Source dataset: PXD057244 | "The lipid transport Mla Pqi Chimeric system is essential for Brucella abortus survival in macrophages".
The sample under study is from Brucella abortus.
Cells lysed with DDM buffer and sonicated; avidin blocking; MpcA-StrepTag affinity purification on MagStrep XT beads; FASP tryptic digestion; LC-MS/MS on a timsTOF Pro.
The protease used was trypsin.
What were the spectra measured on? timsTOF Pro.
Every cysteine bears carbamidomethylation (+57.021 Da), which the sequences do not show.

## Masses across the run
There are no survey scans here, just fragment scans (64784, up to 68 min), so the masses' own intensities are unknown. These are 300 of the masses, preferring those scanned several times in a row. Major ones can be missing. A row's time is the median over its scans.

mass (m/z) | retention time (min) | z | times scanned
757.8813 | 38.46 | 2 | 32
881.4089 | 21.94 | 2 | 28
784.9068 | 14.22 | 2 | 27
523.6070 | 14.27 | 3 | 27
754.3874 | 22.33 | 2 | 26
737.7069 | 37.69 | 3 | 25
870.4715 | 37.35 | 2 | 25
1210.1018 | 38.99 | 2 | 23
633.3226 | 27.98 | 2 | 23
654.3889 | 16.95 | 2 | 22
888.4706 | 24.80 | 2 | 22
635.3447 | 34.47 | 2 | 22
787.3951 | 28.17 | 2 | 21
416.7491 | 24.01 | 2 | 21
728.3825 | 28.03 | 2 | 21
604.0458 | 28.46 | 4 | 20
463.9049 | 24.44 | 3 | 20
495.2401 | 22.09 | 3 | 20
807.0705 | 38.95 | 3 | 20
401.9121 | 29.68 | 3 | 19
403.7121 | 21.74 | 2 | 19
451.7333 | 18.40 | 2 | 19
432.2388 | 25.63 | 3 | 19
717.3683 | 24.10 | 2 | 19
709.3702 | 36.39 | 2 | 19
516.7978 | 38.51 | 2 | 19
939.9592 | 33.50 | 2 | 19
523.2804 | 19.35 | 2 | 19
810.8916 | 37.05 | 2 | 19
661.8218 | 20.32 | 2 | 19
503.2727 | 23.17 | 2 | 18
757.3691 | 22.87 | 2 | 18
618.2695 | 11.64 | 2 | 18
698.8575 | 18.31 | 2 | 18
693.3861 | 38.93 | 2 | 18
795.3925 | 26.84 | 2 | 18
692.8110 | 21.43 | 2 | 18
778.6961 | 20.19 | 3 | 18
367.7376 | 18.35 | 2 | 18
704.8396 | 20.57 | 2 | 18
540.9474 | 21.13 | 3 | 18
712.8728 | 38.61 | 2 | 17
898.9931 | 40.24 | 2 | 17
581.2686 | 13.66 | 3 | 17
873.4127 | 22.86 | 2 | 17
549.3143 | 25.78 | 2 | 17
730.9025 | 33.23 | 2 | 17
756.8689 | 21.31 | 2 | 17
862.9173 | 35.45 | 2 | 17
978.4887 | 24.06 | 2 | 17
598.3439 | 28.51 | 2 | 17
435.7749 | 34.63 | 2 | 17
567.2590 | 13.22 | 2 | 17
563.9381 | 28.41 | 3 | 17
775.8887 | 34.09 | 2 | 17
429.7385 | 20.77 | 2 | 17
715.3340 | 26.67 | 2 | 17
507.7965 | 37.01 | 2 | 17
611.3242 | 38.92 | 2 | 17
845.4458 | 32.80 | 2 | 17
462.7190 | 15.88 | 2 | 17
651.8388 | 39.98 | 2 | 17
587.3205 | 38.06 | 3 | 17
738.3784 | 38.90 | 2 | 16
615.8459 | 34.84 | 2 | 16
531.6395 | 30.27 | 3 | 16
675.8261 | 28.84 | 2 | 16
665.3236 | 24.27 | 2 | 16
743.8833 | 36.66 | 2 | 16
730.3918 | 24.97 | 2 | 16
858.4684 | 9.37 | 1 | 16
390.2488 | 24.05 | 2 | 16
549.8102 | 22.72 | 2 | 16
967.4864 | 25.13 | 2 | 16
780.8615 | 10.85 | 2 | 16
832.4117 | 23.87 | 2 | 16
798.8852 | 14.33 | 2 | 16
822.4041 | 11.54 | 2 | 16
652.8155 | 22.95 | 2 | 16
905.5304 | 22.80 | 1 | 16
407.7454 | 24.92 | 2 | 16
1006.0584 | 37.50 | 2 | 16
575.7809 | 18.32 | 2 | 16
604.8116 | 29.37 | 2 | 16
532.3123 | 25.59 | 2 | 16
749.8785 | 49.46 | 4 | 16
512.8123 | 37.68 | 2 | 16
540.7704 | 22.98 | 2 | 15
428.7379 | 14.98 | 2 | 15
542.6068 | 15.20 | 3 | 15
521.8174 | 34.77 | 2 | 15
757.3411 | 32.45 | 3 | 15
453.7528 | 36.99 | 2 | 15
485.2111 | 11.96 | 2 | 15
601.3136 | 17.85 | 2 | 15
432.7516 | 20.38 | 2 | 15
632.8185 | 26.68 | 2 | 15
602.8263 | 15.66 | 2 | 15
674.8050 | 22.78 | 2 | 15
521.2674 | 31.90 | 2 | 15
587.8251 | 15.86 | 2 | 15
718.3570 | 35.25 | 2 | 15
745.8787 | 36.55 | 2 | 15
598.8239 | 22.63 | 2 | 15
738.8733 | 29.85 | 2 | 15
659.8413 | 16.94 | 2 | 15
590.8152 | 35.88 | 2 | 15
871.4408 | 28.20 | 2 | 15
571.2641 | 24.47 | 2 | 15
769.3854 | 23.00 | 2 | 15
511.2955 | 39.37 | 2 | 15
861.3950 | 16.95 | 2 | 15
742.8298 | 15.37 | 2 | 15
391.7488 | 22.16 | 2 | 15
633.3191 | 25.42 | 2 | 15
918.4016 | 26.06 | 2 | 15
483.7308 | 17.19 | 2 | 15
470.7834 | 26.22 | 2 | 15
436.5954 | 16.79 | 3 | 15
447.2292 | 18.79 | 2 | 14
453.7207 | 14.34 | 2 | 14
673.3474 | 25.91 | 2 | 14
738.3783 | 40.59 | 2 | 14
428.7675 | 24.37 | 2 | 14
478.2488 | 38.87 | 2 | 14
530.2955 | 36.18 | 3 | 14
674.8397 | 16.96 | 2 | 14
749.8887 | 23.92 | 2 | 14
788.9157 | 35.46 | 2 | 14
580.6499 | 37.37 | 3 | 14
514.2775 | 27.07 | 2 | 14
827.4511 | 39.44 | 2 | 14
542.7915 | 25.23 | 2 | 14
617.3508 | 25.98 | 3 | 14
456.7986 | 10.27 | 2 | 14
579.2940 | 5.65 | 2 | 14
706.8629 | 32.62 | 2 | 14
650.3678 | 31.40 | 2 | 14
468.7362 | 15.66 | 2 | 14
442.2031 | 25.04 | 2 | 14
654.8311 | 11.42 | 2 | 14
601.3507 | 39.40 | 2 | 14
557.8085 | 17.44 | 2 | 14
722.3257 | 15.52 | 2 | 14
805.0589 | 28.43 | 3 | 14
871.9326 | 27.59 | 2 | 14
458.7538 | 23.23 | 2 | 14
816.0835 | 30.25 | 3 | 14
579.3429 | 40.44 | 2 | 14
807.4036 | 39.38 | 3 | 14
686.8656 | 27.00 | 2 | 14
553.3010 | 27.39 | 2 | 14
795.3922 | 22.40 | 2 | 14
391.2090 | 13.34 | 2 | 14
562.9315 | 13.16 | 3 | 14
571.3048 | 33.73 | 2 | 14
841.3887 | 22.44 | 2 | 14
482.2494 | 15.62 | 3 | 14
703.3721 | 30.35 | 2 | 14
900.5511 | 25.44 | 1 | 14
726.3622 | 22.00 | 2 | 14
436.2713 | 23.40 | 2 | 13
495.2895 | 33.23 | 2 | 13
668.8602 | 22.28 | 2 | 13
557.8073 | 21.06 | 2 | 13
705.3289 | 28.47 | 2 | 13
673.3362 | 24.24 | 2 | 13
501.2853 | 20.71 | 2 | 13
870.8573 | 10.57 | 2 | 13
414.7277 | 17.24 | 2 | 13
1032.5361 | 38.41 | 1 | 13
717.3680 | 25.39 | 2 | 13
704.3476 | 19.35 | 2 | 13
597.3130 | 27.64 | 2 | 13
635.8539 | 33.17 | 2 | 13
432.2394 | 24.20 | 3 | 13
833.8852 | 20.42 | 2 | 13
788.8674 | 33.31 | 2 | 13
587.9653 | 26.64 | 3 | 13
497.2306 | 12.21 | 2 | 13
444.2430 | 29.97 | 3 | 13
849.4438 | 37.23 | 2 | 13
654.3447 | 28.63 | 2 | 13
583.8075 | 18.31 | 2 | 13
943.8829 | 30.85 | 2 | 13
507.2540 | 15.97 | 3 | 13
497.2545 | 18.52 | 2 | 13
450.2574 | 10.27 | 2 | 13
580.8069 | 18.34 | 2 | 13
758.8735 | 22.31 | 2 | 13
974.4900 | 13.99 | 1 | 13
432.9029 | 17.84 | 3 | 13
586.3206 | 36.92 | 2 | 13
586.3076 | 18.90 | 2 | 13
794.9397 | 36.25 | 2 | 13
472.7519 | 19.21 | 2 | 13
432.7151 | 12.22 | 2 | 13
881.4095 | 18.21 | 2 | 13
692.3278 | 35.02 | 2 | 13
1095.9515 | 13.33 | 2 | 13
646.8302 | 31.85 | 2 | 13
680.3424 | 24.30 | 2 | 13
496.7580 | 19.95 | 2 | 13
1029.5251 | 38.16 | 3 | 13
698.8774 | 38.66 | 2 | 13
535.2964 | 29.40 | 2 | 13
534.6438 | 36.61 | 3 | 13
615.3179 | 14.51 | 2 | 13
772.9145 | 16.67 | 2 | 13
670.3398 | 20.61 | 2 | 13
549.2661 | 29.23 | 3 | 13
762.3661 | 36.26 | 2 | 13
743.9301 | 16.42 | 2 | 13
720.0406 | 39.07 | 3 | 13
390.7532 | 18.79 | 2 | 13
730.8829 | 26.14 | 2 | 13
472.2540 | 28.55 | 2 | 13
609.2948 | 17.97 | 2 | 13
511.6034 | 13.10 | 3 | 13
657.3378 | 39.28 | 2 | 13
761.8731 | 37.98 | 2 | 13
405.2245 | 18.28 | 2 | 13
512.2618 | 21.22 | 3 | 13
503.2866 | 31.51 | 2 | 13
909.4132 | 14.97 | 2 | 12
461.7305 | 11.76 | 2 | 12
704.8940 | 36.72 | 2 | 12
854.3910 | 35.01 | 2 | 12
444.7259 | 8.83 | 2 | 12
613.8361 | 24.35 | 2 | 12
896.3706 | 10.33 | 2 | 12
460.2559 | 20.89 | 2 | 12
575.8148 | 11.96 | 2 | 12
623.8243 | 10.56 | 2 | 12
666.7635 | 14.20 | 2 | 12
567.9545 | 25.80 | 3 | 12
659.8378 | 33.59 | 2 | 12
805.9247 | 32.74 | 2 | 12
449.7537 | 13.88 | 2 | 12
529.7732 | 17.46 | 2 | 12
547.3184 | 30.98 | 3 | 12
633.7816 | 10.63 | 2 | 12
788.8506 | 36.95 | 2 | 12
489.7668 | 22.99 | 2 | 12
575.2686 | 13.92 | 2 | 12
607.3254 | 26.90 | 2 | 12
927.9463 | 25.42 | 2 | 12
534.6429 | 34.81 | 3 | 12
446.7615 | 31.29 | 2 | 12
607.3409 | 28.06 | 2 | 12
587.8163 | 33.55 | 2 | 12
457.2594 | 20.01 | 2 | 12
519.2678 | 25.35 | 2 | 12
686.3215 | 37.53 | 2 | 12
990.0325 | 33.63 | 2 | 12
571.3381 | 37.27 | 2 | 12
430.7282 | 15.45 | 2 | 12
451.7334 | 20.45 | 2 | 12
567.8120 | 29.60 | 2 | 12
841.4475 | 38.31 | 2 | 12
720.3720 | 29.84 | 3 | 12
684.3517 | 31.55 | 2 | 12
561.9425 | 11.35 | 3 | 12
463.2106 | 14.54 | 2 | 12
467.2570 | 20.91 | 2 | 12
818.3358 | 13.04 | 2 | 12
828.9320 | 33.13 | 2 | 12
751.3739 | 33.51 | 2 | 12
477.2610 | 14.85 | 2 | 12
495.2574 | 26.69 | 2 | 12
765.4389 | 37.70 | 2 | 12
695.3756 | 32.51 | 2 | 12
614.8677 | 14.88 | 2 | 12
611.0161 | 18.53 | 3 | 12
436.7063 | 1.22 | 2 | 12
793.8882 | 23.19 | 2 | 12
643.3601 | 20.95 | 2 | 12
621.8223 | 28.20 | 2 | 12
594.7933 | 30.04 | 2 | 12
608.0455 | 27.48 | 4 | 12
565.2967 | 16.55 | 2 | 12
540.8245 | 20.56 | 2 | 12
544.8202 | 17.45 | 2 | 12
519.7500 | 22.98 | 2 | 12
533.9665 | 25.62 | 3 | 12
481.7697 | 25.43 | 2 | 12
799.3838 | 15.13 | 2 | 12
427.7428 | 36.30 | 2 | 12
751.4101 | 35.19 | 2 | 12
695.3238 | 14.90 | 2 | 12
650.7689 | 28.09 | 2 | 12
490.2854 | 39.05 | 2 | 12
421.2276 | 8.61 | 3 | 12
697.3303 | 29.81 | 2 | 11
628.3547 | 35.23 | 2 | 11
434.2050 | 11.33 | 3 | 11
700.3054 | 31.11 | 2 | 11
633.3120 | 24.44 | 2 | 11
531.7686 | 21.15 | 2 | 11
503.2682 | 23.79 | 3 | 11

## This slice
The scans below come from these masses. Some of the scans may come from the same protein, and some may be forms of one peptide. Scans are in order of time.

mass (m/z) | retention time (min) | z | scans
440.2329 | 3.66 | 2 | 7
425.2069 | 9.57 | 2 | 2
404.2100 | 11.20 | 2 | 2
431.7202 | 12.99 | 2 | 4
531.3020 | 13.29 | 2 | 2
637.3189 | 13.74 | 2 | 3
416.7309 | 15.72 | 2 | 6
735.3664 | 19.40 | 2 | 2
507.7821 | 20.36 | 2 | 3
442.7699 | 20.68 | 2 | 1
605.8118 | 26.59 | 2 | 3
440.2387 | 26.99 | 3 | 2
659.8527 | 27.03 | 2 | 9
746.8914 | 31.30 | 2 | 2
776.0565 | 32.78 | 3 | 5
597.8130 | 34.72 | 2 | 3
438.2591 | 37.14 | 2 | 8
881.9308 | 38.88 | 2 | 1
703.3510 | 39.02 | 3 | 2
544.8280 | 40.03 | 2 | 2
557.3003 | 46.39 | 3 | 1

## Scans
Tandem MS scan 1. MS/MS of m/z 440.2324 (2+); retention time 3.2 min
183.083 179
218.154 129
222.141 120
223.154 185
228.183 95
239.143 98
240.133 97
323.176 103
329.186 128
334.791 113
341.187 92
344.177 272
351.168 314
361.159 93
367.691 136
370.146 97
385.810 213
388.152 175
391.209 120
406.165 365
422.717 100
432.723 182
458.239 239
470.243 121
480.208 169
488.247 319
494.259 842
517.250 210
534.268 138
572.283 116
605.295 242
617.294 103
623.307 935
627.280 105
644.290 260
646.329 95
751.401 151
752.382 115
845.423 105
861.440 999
Best match: QKEFEAK
ID confidence: firm
Close rivals: none
Fragment assignments:
mz,ion
218.15,y2
240.13,b2-17
329.19,y3-18
367.69,y6-17^2
494.26,y4
605.30,y5-18
623.31,y5
751.40,y6

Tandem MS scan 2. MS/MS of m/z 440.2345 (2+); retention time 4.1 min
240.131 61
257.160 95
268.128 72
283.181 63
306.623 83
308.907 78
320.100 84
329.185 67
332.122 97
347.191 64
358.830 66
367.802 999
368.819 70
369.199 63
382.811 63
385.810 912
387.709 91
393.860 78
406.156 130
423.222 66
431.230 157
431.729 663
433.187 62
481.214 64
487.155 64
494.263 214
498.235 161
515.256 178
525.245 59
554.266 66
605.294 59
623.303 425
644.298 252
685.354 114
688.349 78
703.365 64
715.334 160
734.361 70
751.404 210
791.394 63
The same precursor as scan 1. The peaks in common include that scan's y4, y5 and y6.
Best match: QKEFEAK
ID confidence: firm
Close rivals: none
Fragment assignments:
mz,ion
240.13,b2-17
257.16,b2
329.19,y3-18
347.19,y3
431.23,precursor-18^2
494.26,y4
515.26,b4-18
605.29,y5-18
623.30,y5
644.30,b5-18
715.33,b6-18
734.36,y6-17
751.40,y6

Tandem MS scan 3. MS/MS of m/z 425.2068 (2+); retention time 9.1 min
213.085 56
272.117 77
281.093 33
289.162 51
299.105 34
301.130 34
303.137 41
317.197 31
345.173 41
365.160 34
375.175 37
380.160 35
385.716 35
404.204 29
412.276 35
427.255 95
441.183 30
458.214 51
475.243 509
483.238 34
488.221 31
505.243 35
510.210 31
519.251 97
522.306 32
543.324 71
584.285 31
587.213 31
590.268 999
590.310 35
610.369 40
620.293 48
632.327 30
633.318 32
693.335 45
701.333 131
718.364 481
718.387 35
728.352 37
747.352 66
Best match: no reliable match

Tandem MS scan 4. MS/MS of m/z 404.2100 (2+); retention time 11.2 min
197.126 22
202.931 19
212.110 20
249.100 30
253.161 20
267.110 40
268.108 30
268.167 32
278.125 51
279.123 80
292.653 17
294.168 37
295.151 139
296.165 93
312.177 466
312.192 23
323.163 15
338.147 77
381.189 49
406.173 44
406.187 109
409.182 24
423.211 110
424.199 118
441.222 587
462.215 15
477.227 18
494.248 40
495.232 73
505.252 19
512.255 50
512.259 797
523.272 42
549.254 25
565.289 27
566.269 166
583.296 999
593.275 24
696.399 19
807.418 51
Best match: [Gln->pyro-Glu]-QIAAEHR
ID confidence: firm
Close rivals: none
Fragment assignments:
mz,ion
249.10,EH-18 internal
267.11,EH internal
268.17,a3
294.17,y2-18
295.15,y2-17
312.18,y2
338.15,AEH internal
409.18,AAEH internal
423.21,y3-18
424.20,y3-17
441.22,y3
494.25,y4-18
495.23,y4-17
512.26,y4
565.29,y5-18
566.27,y5-17
583.30,y5
807.42,precursor

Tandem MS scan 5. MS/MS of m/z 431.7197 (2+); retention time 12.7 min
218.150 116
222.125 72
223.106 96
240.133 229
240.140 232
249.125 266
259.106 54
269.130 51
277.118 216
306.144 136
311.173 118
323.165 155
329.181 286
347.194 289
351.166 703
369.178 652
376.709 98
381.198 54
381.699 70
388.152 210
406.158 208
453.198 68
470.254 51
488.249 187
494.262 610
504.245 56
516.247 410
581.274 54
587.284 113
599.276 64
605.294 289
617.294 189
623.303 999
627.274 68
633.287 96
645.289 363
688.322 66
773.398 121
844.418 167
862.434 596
Relative to scan 1, the neutral mass is about 17.03 Da lighter. Shared peaks include that scan's y2, y4 and y5.
Best match: [Gln->pyro-Glu]-QKEFEAK
ID confidence: firm
Close rivals: none
Fragment assignments:
mz,ion
218.15,y2
222.13,b2-18
223.11,b2-17
240.13,b2
249.13,EF-28 internal
259.11,EF-18 internal
277.12,EF internal
329.18,y3-18
347.19,y3
351.17,b3-18
369.18,b3
488.25,a4
494.26,y4
516.25,b4
605.29,y5-18
617.29,a5
623.30,y5
627.27,b5-18
645.29,b5
862.43,precursor

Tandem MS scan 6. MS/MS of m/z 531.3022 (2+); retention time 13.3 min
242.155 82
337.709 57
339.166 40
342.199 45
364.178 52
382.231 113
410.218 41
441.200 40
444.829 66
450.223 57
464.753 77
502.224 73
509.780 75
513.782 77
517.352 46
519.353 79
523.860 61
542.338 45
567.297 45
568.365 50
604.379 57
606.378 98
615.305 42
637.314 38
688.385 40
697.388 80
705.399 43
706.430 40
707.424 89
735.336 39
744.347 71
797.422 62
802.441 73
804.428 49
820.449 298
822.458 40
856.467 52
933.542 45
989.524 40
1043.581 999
Best match: QIDTSLRTK
ID confidence: firm
Close rivals: none
Fragment assignments:
mz,ion
242.16,b2
339.17,b3-18
441.20,b4-17
517.35,y4
604.38,y5
688.39,y6-17
797.42,b7-17
802.44,y7-18
820.45,y7
933.54,y8

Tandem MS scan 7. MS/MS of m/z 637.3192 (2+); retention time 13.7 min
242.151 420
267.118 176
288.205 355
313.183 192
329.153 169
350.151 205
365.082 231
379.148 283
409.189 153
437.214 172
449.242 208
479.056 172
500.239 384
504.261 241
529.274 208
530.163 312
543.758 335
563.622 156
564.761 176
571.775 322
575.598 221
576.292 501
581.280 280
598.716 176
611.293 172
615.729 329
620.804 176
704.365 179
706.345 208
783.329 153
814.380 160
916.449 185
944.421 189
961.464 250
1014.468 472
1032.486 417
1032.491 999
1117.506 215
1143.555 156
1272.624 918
Best match: LQAEQQQCLR
ID confidence: good
Close rivals: none
Fragment assignments:
mz,ion
242.15,b2
288.21,y2
313.18,b3
571.78,y9-18^2
576.29,y4
944.42,y7-17
961.46,y7
1014.47,y8-18
1032.49,y8

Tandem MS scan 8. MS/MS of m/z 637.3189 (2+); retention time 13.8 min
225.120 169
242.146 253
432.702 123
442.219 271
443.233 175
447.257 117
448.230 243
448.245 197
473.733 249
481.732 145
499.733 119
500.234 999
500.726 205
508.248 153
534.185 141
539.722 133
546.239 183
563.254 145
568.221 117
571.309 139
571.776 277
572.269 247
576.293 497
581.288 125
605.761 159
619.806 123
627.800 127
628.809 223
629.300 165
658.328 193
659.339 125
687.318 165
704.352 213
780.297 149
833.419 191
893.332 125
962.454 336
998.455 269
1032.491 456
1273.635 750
Best match: LQAEQQQCLR
ID confidence: good
Close rivals: none
Fragment assignments:
mz,ion
448.23,y3
571.78,y9-18^2
572.27,y9-17^2
576.29,y4
628.81,precursor-17^2
687.32,y5-17
704.35,y5
1032.49,y8
1273.64,precursor

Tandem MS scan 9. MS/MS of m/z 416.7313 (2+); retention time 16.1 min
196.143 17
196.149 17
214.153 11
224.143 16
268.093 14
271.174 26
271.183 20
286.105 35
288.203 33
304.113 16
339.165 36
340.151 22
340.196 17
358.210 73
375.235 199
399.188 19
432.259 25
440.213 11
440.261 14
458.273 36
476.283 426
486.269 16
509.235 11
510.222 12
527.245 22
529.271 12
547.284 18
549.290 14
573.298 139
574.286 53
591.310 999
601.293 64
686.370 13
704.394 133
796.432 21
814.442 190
Against scan 6, the neutral mass is about 229.14 Da lighter. Moved by the same mass: that scan's y4 to 288.20 (y2 here), y5 to 375.24 (y3 here), y7 to 591.31 (y5 here), y8 to 704.39 (y6 here).
Best match: QIDTSLR
ID confidence: firm
Close rivals: none
Fragment assignments:
mz,ion
214.15,a2
271.17,y2-17
286.11,DTS-18 internal
288.20,y2
304.11,DTS internal
339.17,b3-18
340.15,b3-17
358.21,y3-17
375.24,y3
440.21,b4-18
458.27,y4-18
476.28,y4
527.25,b5-18
573.30,y5-18
574.29,y5-17
591.31,y5
704.39,y6

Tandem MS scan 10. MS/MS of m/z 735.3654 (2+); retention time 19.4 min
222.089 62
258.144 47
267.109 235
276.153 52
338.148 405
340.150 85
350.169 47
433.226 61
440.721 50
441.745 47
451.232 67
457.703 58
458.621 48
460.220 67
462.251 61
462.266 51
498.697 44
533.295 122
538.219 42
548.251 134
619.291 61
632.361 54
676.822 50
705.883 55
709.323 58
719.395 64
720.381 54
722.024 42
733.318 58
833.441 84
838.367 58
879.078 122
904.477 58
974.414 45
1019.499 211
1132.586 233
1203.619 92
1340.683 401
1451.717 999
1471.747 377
Best match: EHALDANSVASVEK
ID confidence: firm
Close rivals: none
Fragment assignments:
mz,ion
258.14,y2-18
267.11,b2
276.15,y2
338.15,b3
433.23,b4-18
451.23,b4
460.22,b9-18^2
462.25,y4
533.30,y5
548.25,b11^2
619.29,b6-18
632.36,y6
719.40,y7
733.32,b7-18
833.44,y8
838.37,b8
904.48,y9
1019.50,y10
1132.59,y11
1203.62,y12
1340.68,y13

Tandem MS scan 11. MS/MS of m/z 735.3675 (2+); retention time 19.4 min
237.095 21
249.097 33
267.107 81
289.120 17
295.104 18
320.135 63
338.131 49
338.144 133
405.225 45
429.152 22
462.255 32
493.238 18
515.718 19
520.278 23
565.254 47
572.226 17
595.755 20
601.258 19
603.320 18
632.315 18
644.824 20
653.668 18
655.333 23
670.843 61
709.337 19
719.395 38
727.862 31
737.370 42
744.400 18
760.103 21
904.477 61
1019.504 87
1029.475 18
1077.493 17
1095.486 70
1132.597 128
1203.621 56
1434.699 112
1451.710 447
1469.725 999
The same precursor as scan 10 and at about the same time. Shared peaks include scan 10's b2, b3, y4, y7, y9, y10, y11 and y12.
Best match: EHALDANSVASVEK
ID confidence: firm
Close rivals: none
Fragment assignments:
mz,ion
249.10,b2-18
267.11,b2
320.14,b3-18
338.14,b3
462.26,y4
670.84,y13^2
719.40,y7
904.48,y9
1019.50,y10
1077.49,b11-18
1095.49,b11
1132.60,y11
1203.62,y12
1469.73,precursor

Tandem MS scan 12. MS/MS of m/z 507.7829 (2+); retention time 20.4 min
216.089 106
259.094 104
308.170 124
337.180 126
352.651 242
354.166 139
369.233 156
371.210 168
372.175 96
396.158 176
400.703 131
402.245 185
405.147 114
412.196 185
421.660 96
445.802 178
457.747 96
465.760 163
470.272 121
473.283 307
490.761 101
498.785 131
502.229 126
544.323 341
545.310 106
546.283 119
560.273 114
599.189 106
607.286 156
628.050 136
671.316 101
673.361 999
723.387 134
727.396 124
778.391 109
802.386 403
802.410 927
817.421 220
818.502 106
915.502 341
Best match: VLEEAANIR
ID confidence: firm
Close rivals: none
Fragment assignments:
mz,ion
259.09,EE internal
337.18,y6^2
354.17,LEE-18 internal
372.18,LEE internal
402.25,y3
473.28,y4
498.79,precursor-18^2
544.32,y5
673.36,y6
802.41,y7
915.50,y8

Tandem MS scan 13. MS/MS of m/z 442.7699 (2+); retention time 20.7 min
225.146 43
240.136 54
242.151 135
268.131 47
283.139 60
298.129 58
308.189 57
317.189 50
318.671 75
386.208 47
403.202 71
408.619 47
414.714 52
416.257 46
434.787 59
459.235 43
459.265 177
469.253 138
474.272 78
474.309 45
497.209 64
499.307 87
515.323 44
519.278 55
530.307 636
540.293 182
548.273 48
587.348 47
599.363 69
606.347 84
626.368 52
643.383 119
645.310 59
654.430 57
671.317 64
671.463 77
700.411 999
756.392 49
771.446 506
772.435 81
Best match: IAGLAGQVR
ID confidence: firm
Close rivals: none
Fragment assignments:
mz,ion
242.15,b3
459.27,y4
530.31,y5
626.37,y6-17
643.38,y6
700.41,y7
771.45,y8

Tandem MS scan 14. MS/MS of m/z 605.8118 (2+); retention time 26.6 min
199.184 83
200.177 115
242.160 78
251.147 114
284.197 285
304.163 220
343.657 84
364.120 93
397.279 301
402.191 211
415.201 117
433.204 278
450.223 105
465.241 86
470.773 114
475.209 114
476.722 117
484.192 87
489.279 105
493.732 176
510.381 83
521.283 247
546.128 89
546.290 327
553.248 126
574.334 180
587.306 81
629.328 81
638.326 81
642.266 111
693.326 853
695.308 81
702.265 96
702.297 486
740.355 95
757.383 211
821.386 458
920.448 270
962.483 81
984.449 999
Best match: LIYQM[Oxidation]IEER
ID confidence: firm
Close rivals: none
Fragment assignments:
mz,ion
199.18,a2
304.16,y2
402.19,y6-18^2
433.20,y3
546.29,y4
629.33,y5-64
693.33,y5
757.38,y6-64
821.39,y6
920.45,y7-64
984.45,y7

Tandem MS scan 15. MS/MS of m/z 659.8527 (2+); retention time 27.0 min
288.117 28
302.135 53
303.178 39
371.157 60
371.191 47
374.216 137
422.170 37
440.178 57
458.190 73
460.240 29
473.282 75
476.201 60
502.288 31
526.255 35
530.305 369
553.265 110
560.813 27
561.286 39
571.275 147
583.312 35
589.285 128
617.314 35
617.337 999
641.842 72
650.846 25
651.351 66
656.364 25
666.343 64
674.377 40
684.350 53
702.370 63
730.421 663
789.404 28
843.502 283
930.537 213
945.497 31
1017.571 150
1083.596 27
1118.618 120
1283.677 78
Best match: AETSSLISGVAQR
ID confidence: firm
Close rivals: none
Fragment assignments:
mz,ion
302.14,b3
303.18,y2
371.16,b4-18
374.22,y3
458.19,b5-18
473.28,y4
476.20,b5
530.31,y5
561.29,a6
571.28,b6-18
589.29,b6
617.34,y6
650.85,precursor-18^2
674.38,a7
684.35,b7-18
702.37,b7
730.42,y7
789.40,b8
843.50,y8
930.54,y9
945.50,b10
1017.57,y10
1118.62,y11

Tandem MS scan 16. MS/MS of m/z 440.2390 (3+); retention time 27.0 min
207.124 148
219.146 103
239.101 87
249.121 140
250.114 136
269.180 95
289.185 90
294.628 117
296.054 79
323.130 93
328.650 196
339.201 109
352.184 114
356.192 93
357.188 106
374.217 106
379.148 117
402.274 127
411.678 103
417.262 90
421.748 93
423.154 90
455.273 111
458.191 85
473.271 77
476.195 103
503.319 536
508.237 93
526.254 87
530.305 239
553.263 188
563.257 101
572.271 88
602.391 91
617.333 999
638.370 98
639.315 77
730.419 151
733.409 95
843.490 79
Same neutral mass as scan 15, at another charge and at about the same time. Shared peaks include scan 15's b5, y3, y5, y6, y7 and y8.
Best match: AETSSLISGVAQR
ID confidence: good
Close rivals: none
Fragment assignments:
mz,ion
356.19,GVAQ internal
357.19,y3-17
374.22,y3
455.27,y4-18
458.19,b5-18
476.20,b5
530.31,y5
617.33,y6
730.42,y7
843.49,y8

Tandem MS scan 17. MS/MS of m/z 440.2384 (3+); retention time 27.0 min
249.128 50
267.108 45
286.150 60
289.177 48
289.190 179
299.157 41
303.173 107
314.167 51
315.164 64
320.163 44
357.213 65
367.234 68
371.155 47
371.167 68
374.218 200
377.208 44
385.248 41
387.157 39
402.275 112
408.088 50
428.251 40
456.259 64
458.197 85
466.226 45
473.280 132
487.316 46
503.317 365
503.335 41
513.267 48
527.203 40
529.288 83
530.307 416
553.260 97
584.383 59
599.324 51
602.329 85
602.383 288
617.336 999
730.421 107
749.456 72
Same precursor as scan 16 and at about the same time. The peaks in common include scan 16's y3, y5, y6 and y7.
Best match: AETSSLISGVAQR
ID confidence: firm
Close rivals: none
Fragment assignments:
mz,ion
286.15,y2-17
303.17,y2
315.16,SGVA internal
357.21,ISGV internal
371.16,b4-18
374.22,y3
456.26,y4-17
458.20,b5-18
473.28,y4
530.31,y5
599.32,y6-18
617.34,y6
730.42,y7
Another precursor seems to contribute: EFVTLAAK (2+, m/z 439.75): y3 289.19, y5 503.32, y6 602.38, y7 749.46

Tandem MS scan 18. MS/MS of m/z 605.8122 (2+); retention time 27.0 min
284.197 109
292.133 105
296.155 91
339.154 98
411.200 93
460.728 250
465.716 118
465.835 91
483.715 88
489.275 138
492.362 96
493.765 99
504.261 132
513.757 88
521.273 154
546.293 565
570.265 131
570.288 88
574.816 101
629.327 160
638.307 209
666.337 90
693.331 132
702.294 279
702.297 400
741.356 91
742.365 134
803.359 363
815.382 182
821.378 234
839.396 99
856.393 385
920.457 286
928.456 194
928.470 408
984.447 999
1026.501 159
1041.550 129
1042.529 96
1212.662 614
The same precursor as scan 14 and at about the same time. Recurring here: that scan's y4, y5, y6 and y7.
Best match: LIYQM[Oxidation]IEER
ID confidence: firm
Close rivals: none
Fragment assignments:
mz,ion
411.20,y6^2
546.29,y4
629.33,y5-64
693.33,y5
821.38,y6
920.46,y7-64
984.45,y7

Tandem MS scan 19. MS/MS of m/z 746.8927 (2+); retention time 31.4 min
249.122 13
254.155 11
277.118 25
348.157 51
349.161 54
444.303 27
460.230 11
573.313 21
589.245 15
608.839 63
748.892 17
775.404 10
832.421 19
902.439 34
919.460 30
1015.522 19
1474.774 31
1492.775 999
Best match: FEALLSGSEDLRR
ID confidence: firm
Close rivals: none
Fragment assignments:
mz,ion
249.12,a2
277.12,b2
348.16,b3
444.30,y3
460.23,y8^2
573.31,y10^2
608.84,y11^2
775.40,y6
832.42,y7
902.44,y8-17
919.46,y8
1015.52,y9-17
1492.78,precursor

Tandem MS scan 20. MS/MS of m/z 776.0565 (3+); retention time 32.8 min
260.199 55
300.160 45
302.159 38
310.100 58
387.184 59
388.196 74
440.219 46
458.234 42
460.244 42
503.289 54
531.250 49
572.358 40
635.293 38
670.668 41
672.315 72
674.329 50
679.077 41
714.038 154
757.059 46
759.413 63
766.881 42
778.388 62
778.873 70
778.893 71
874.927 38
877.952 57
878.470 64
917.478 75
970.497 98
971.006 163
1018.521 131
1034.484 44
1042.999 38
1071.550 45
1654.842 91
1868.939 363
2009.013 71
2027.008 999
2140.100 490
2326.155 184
Best match: GEISADVVSAHELTSAQQNELK
ID confidence: firm
Close rivals: none
Fragment assignments:
mz,ion
260.20,y2
300.16,b3
387.18,b4
440.22,b5-18
503.29,y4
672.32,b7
714.04,y20^3
759.41,y6
778.39,y14^2
778.89,y14^2 isotope
917.48,y8
970.50,y18^2
971.01,y18^2 isotope
1018.52,y9
1654.84,y15
1868.94,y17
2009.01,y19-18
2027.01,y19
2140.10,y20
2326.16,precursor

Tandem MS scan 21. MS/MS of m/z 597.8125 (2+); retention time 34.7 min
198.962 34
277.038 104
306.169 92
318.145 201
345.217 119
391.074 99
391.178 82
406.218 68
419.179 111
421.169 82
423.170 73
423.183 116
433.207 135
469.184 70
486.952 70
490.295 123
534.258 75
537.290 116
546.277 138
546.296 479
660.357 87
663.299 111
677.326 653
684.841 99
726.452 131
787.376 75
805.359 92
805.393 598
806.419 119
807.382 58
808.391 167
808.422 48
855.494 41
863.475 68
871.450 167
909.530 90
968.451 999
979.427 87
Compared with scan 14, the neutral mass is about 16.00 Da lighter. Recurring here: that scan's y3 and y4. Shifted by that mass: scan 14's y5 to 677.33, y6 to 805.39, y7 to 968.45.
Best match: LIYQMIEER
ID confidence: firm
Close rivals: none
Fragment assignments:
mz,ion
423.17,YQM internal
433.21,y3
546.30,y4
677.33,y5
787.38,y6-18
805.39,y6
968.45,y7

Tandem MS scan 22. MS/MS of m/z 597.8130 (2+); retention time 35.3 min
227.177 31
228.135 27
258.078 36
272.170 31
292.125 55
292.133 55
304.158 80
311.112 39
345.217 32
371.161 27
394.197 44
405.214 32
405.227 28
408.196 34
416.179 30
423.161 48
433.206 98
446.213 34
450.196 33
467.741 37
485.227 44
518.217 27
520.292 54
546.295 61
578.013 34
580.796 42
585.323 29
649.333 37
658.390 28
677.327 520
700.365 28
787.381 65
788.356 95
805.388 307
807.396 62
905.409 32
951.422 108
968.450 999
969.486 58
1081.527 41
The same precursor as scan 21. Shared peaks include that scan's y3, y4, y5, y6 and y7.
Best match: LIYQMIEER
ID confidence: firm
Close rivals: none
Fragment assignments:
mz,ion
227.18,b2
304.16,y2
394.20,y6-18^2
405.21,IYQ internal
416.18,y3-17
433.21,y3
546.30,y4
649.33,b5
677.33,y5
787.38,y6-18
788.36,y6-17
805.39,y6
951.42,y7-17
968.45,y7
1081.53,y8

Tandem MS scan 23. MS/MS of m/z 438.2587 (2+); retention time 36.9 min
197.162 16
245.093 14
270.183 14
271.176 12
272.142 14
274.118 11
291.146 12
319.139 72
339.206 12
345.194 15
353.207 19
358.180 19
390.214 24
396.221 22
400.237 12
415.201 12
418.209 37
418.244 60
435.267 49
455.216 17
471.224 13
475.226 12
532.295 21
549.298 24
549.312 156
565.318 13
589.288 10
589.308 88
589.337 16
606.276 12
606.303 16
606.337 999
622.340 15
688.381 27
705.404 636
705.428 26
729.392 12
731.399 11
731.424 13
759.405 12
Best match: GLVGNFLR
ID confidence: firm
Close rivals: none
Fragment assignments:
mz,ion
270.18,b3
271.18,y2-17
319.14,GNF internal
353.21,y6^2
418.21,VGNF internal
418.24,y3-17
435.27,y3
532.30,y4-17
549.31,y4
589.31,y5-17
606.34,y5
688.38,y6-17
705.40,y6

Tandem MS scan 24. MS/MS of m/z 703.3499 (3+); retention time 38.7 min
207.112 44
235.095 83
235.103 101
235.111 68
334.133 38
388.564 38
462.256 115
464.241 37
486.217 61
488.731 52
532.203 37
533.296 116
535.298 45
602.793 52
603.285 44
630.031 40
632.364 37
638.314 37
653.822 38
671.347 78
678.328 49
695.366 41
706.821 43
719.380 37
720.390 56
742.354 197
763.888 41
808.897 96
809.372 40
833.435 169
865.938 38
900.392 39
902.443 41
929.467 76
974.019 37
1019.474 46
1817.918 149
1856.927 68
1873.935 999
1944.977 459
Against scan 10, the neutral mass is about 638.31 Da heavier. The peaks in common include that scan's y4, y5, y6, y7 and y8.
Best match: YAGSLFEHALDANSVASVEK
ID confidence: firm
Close rivals: none
Fragment assignments:
mz,ion
207.11,a2
235.11,b2
462.26,y4
488.73,b9^2
533.30,y5
602.79,b11^2
632.36,y6
638.31,b12^2
719.38,y7
808.90,y15^2
833.44,y8
1856.93,y18-17
1873.94,y18
1944.98,y19

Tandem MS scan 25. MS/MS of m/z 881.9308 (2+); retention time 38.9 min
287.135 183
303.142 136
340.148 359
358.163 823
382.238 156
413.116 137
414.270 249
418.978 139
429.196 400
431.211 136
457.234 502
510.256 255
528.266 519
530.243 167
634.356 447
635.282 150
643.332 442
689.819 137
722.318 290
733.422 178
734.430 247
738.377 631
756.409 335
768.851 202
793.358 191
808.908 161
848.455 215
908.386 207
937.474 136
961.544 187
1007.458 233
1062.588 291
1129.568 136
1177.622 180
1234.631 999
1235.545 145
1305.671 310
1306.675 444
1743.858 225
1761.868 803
Best match: ILAETDIVDASEMAER
ID confidence: firm
Close rivals: none
Fragment assignments:
mz,ion
287.14,y2-17
635.28,y5
643.33,b6
722.32,y6
756.41,b7
768.85,y14^2
793.36,y7
908.39,y8
1007.46,y9
1235.55,y11
Another precursor seems to contribute: EVEVAGDTIDVGYGPIK (2+, m/z 881.45): b3 358.16, b4 457.23, b5 528.27, y6 634.36, y8 848.46, y9 961.54, y10 1062.59, y11 1177.62, y12 1234.63, y13 1305.67

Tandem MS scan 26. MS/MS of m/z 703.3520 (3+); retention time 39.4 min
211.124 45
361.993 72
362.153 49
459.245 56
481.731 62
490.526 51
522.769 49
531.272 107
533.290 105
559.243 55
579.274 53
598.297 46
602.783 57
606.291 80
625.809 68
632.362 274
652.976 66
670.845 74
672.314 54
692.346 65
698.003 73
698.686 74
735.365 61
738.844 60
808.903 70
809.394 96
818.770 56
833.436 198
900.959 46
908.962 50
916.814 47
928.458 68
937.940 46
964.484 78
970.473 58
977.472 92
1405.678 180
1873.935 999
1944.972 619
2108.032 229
The same precursor as scan 24. Recurring here: scan 24's b11^2, y5, y6, y8, y15^2, y18 and y19.
Best match: YAGSLFEHALDANSVASVEK
ID confidence: firm
Close rivals: none
Fragment assignments:
mz,ion
533.29,y5
602.78,b11^2
632.36,y6
670.85,y13^2
735.37,y14^2
738.84,b14^2
808.90,y15^2
833.44,y8
908.96,y17^2
928.46,y18-18^2
964.48,y19-17^2
1873.94,y18
1944.97,y19
2108.03,precursor

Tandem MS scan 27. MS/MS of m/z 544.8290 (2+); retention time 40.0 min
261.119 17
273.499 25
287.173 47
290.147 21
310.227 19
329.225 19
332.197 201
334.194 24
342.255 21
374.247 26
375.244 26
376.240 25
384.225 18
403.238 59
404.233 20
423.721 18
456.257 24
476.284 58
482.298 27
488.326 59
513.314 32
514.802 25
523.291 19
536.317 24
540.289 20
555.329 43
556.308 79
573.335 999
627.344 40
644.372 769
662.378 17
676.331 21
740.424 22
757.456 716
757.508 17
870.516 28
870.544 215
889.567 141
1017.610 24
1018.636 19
Best match: AFILAPSLTR
ID confidence: firm
Close rivals: none
Fragment assignments:
mz,ion
287.17,y5^2
332.20,b3
374.25,FIL internal
476.28,y4
536.32,precursor-17^2
555.33,y5-18
556.31,y5-17
573.34,y5
627.34,y6-17
644.37,y6
740.42,y7-17
757.46,y7
870.54,y8
1017.61,y9

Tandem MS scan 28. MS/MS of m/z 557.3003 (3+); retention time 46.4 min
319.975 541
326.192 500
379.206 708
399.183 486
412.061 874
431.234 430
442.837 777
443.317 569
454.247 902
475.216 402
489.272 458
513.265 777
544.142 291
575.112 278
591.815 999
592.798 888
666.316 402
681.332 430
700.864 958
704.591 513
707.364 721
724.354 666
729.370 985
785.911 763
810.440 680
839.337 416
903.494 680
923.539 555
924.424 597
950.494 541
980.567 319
Best match: unidentified

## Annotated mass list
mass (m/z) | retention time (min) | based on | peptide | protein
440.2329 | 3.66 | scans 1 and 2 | QKEFEAK | Invasion associated locus B family protein (Q577X4)
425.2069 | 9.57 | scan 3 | unassigned | -
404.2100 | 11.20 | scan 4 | [Gln->pyro-Glu]-QIAAEHR | atpH
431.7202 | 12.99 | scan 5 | [Gln->pyro-Glu]-QKEFEAK | Invasion associated locus B family protein (Q577X4)
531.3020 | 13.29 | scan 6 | QIDTSLRTK | atpH
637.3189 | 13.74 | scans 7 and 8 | LQAEQQQCLR | ppk
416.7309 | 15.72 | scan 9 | QIDTSLR | atpH
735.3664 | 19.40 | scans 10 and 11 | EHALDANSVASVEK | atpH
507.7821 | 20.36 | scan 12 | VLEEAANIR | ppk
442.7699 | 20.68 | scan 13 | IAGLAGQVR | ppk
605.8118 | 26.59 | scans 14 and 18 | LIYQM[Oxidation]IEER | Transcriptional regulator, MarR family (Q576G2)
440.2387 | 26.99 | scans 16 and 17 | AETSSLISGVAQR | atpH
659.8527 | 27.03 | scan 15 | AETSSLISGVAQR | atpH
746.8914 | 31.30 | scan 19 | FEALLSGSEDLRR | atpH
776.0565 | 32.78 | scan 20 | GEISADVVSAHELTSAQQNELK | atpH
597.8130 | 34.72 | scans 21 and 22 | LIYQMIEER | Transcriptional regulator, MarR family (Q576G2)
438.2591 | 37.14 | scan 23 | GLVGNFLR | atpH
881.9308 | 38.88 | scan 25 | ILAETDIVDASEMAER | Transcriptional regulator, MarR family (Q576G2)
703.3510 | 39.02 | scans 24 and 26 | YAGSLFEHALDANSVASVEK | atpH
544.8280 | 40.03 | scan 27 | AFILAPSLTR | Transcriptional regulator, MarR family (Q576G2)
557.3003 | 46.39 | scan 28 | unassigned | -

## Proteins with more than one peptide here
- Scans 4, 6, 9, 10, 11, 15, 16, 17, 19, 20, 23, 24 and 26: 9 peptides of ATP synthase subunit delta (atpH, Q57B85). These scans cover residues 2-34, 39-51, 78-85, 105-133 and 166-174 of its 186 residues.
- Scans 7, 8, 12 and 13: 3 peptides of Polyphosphate kinase (ppk, Q57E01). These scans cover residues 53-61, 86-94 and 121-130 of its 746 residues.
- Scans 14, 18, 21, 22, 25 and 27: 3 peptides of Transcriptional regulator, MarR family (BruAb2_1099, Q576G2). These scans cover residues 65-90 and 134-142 of its 163 residues.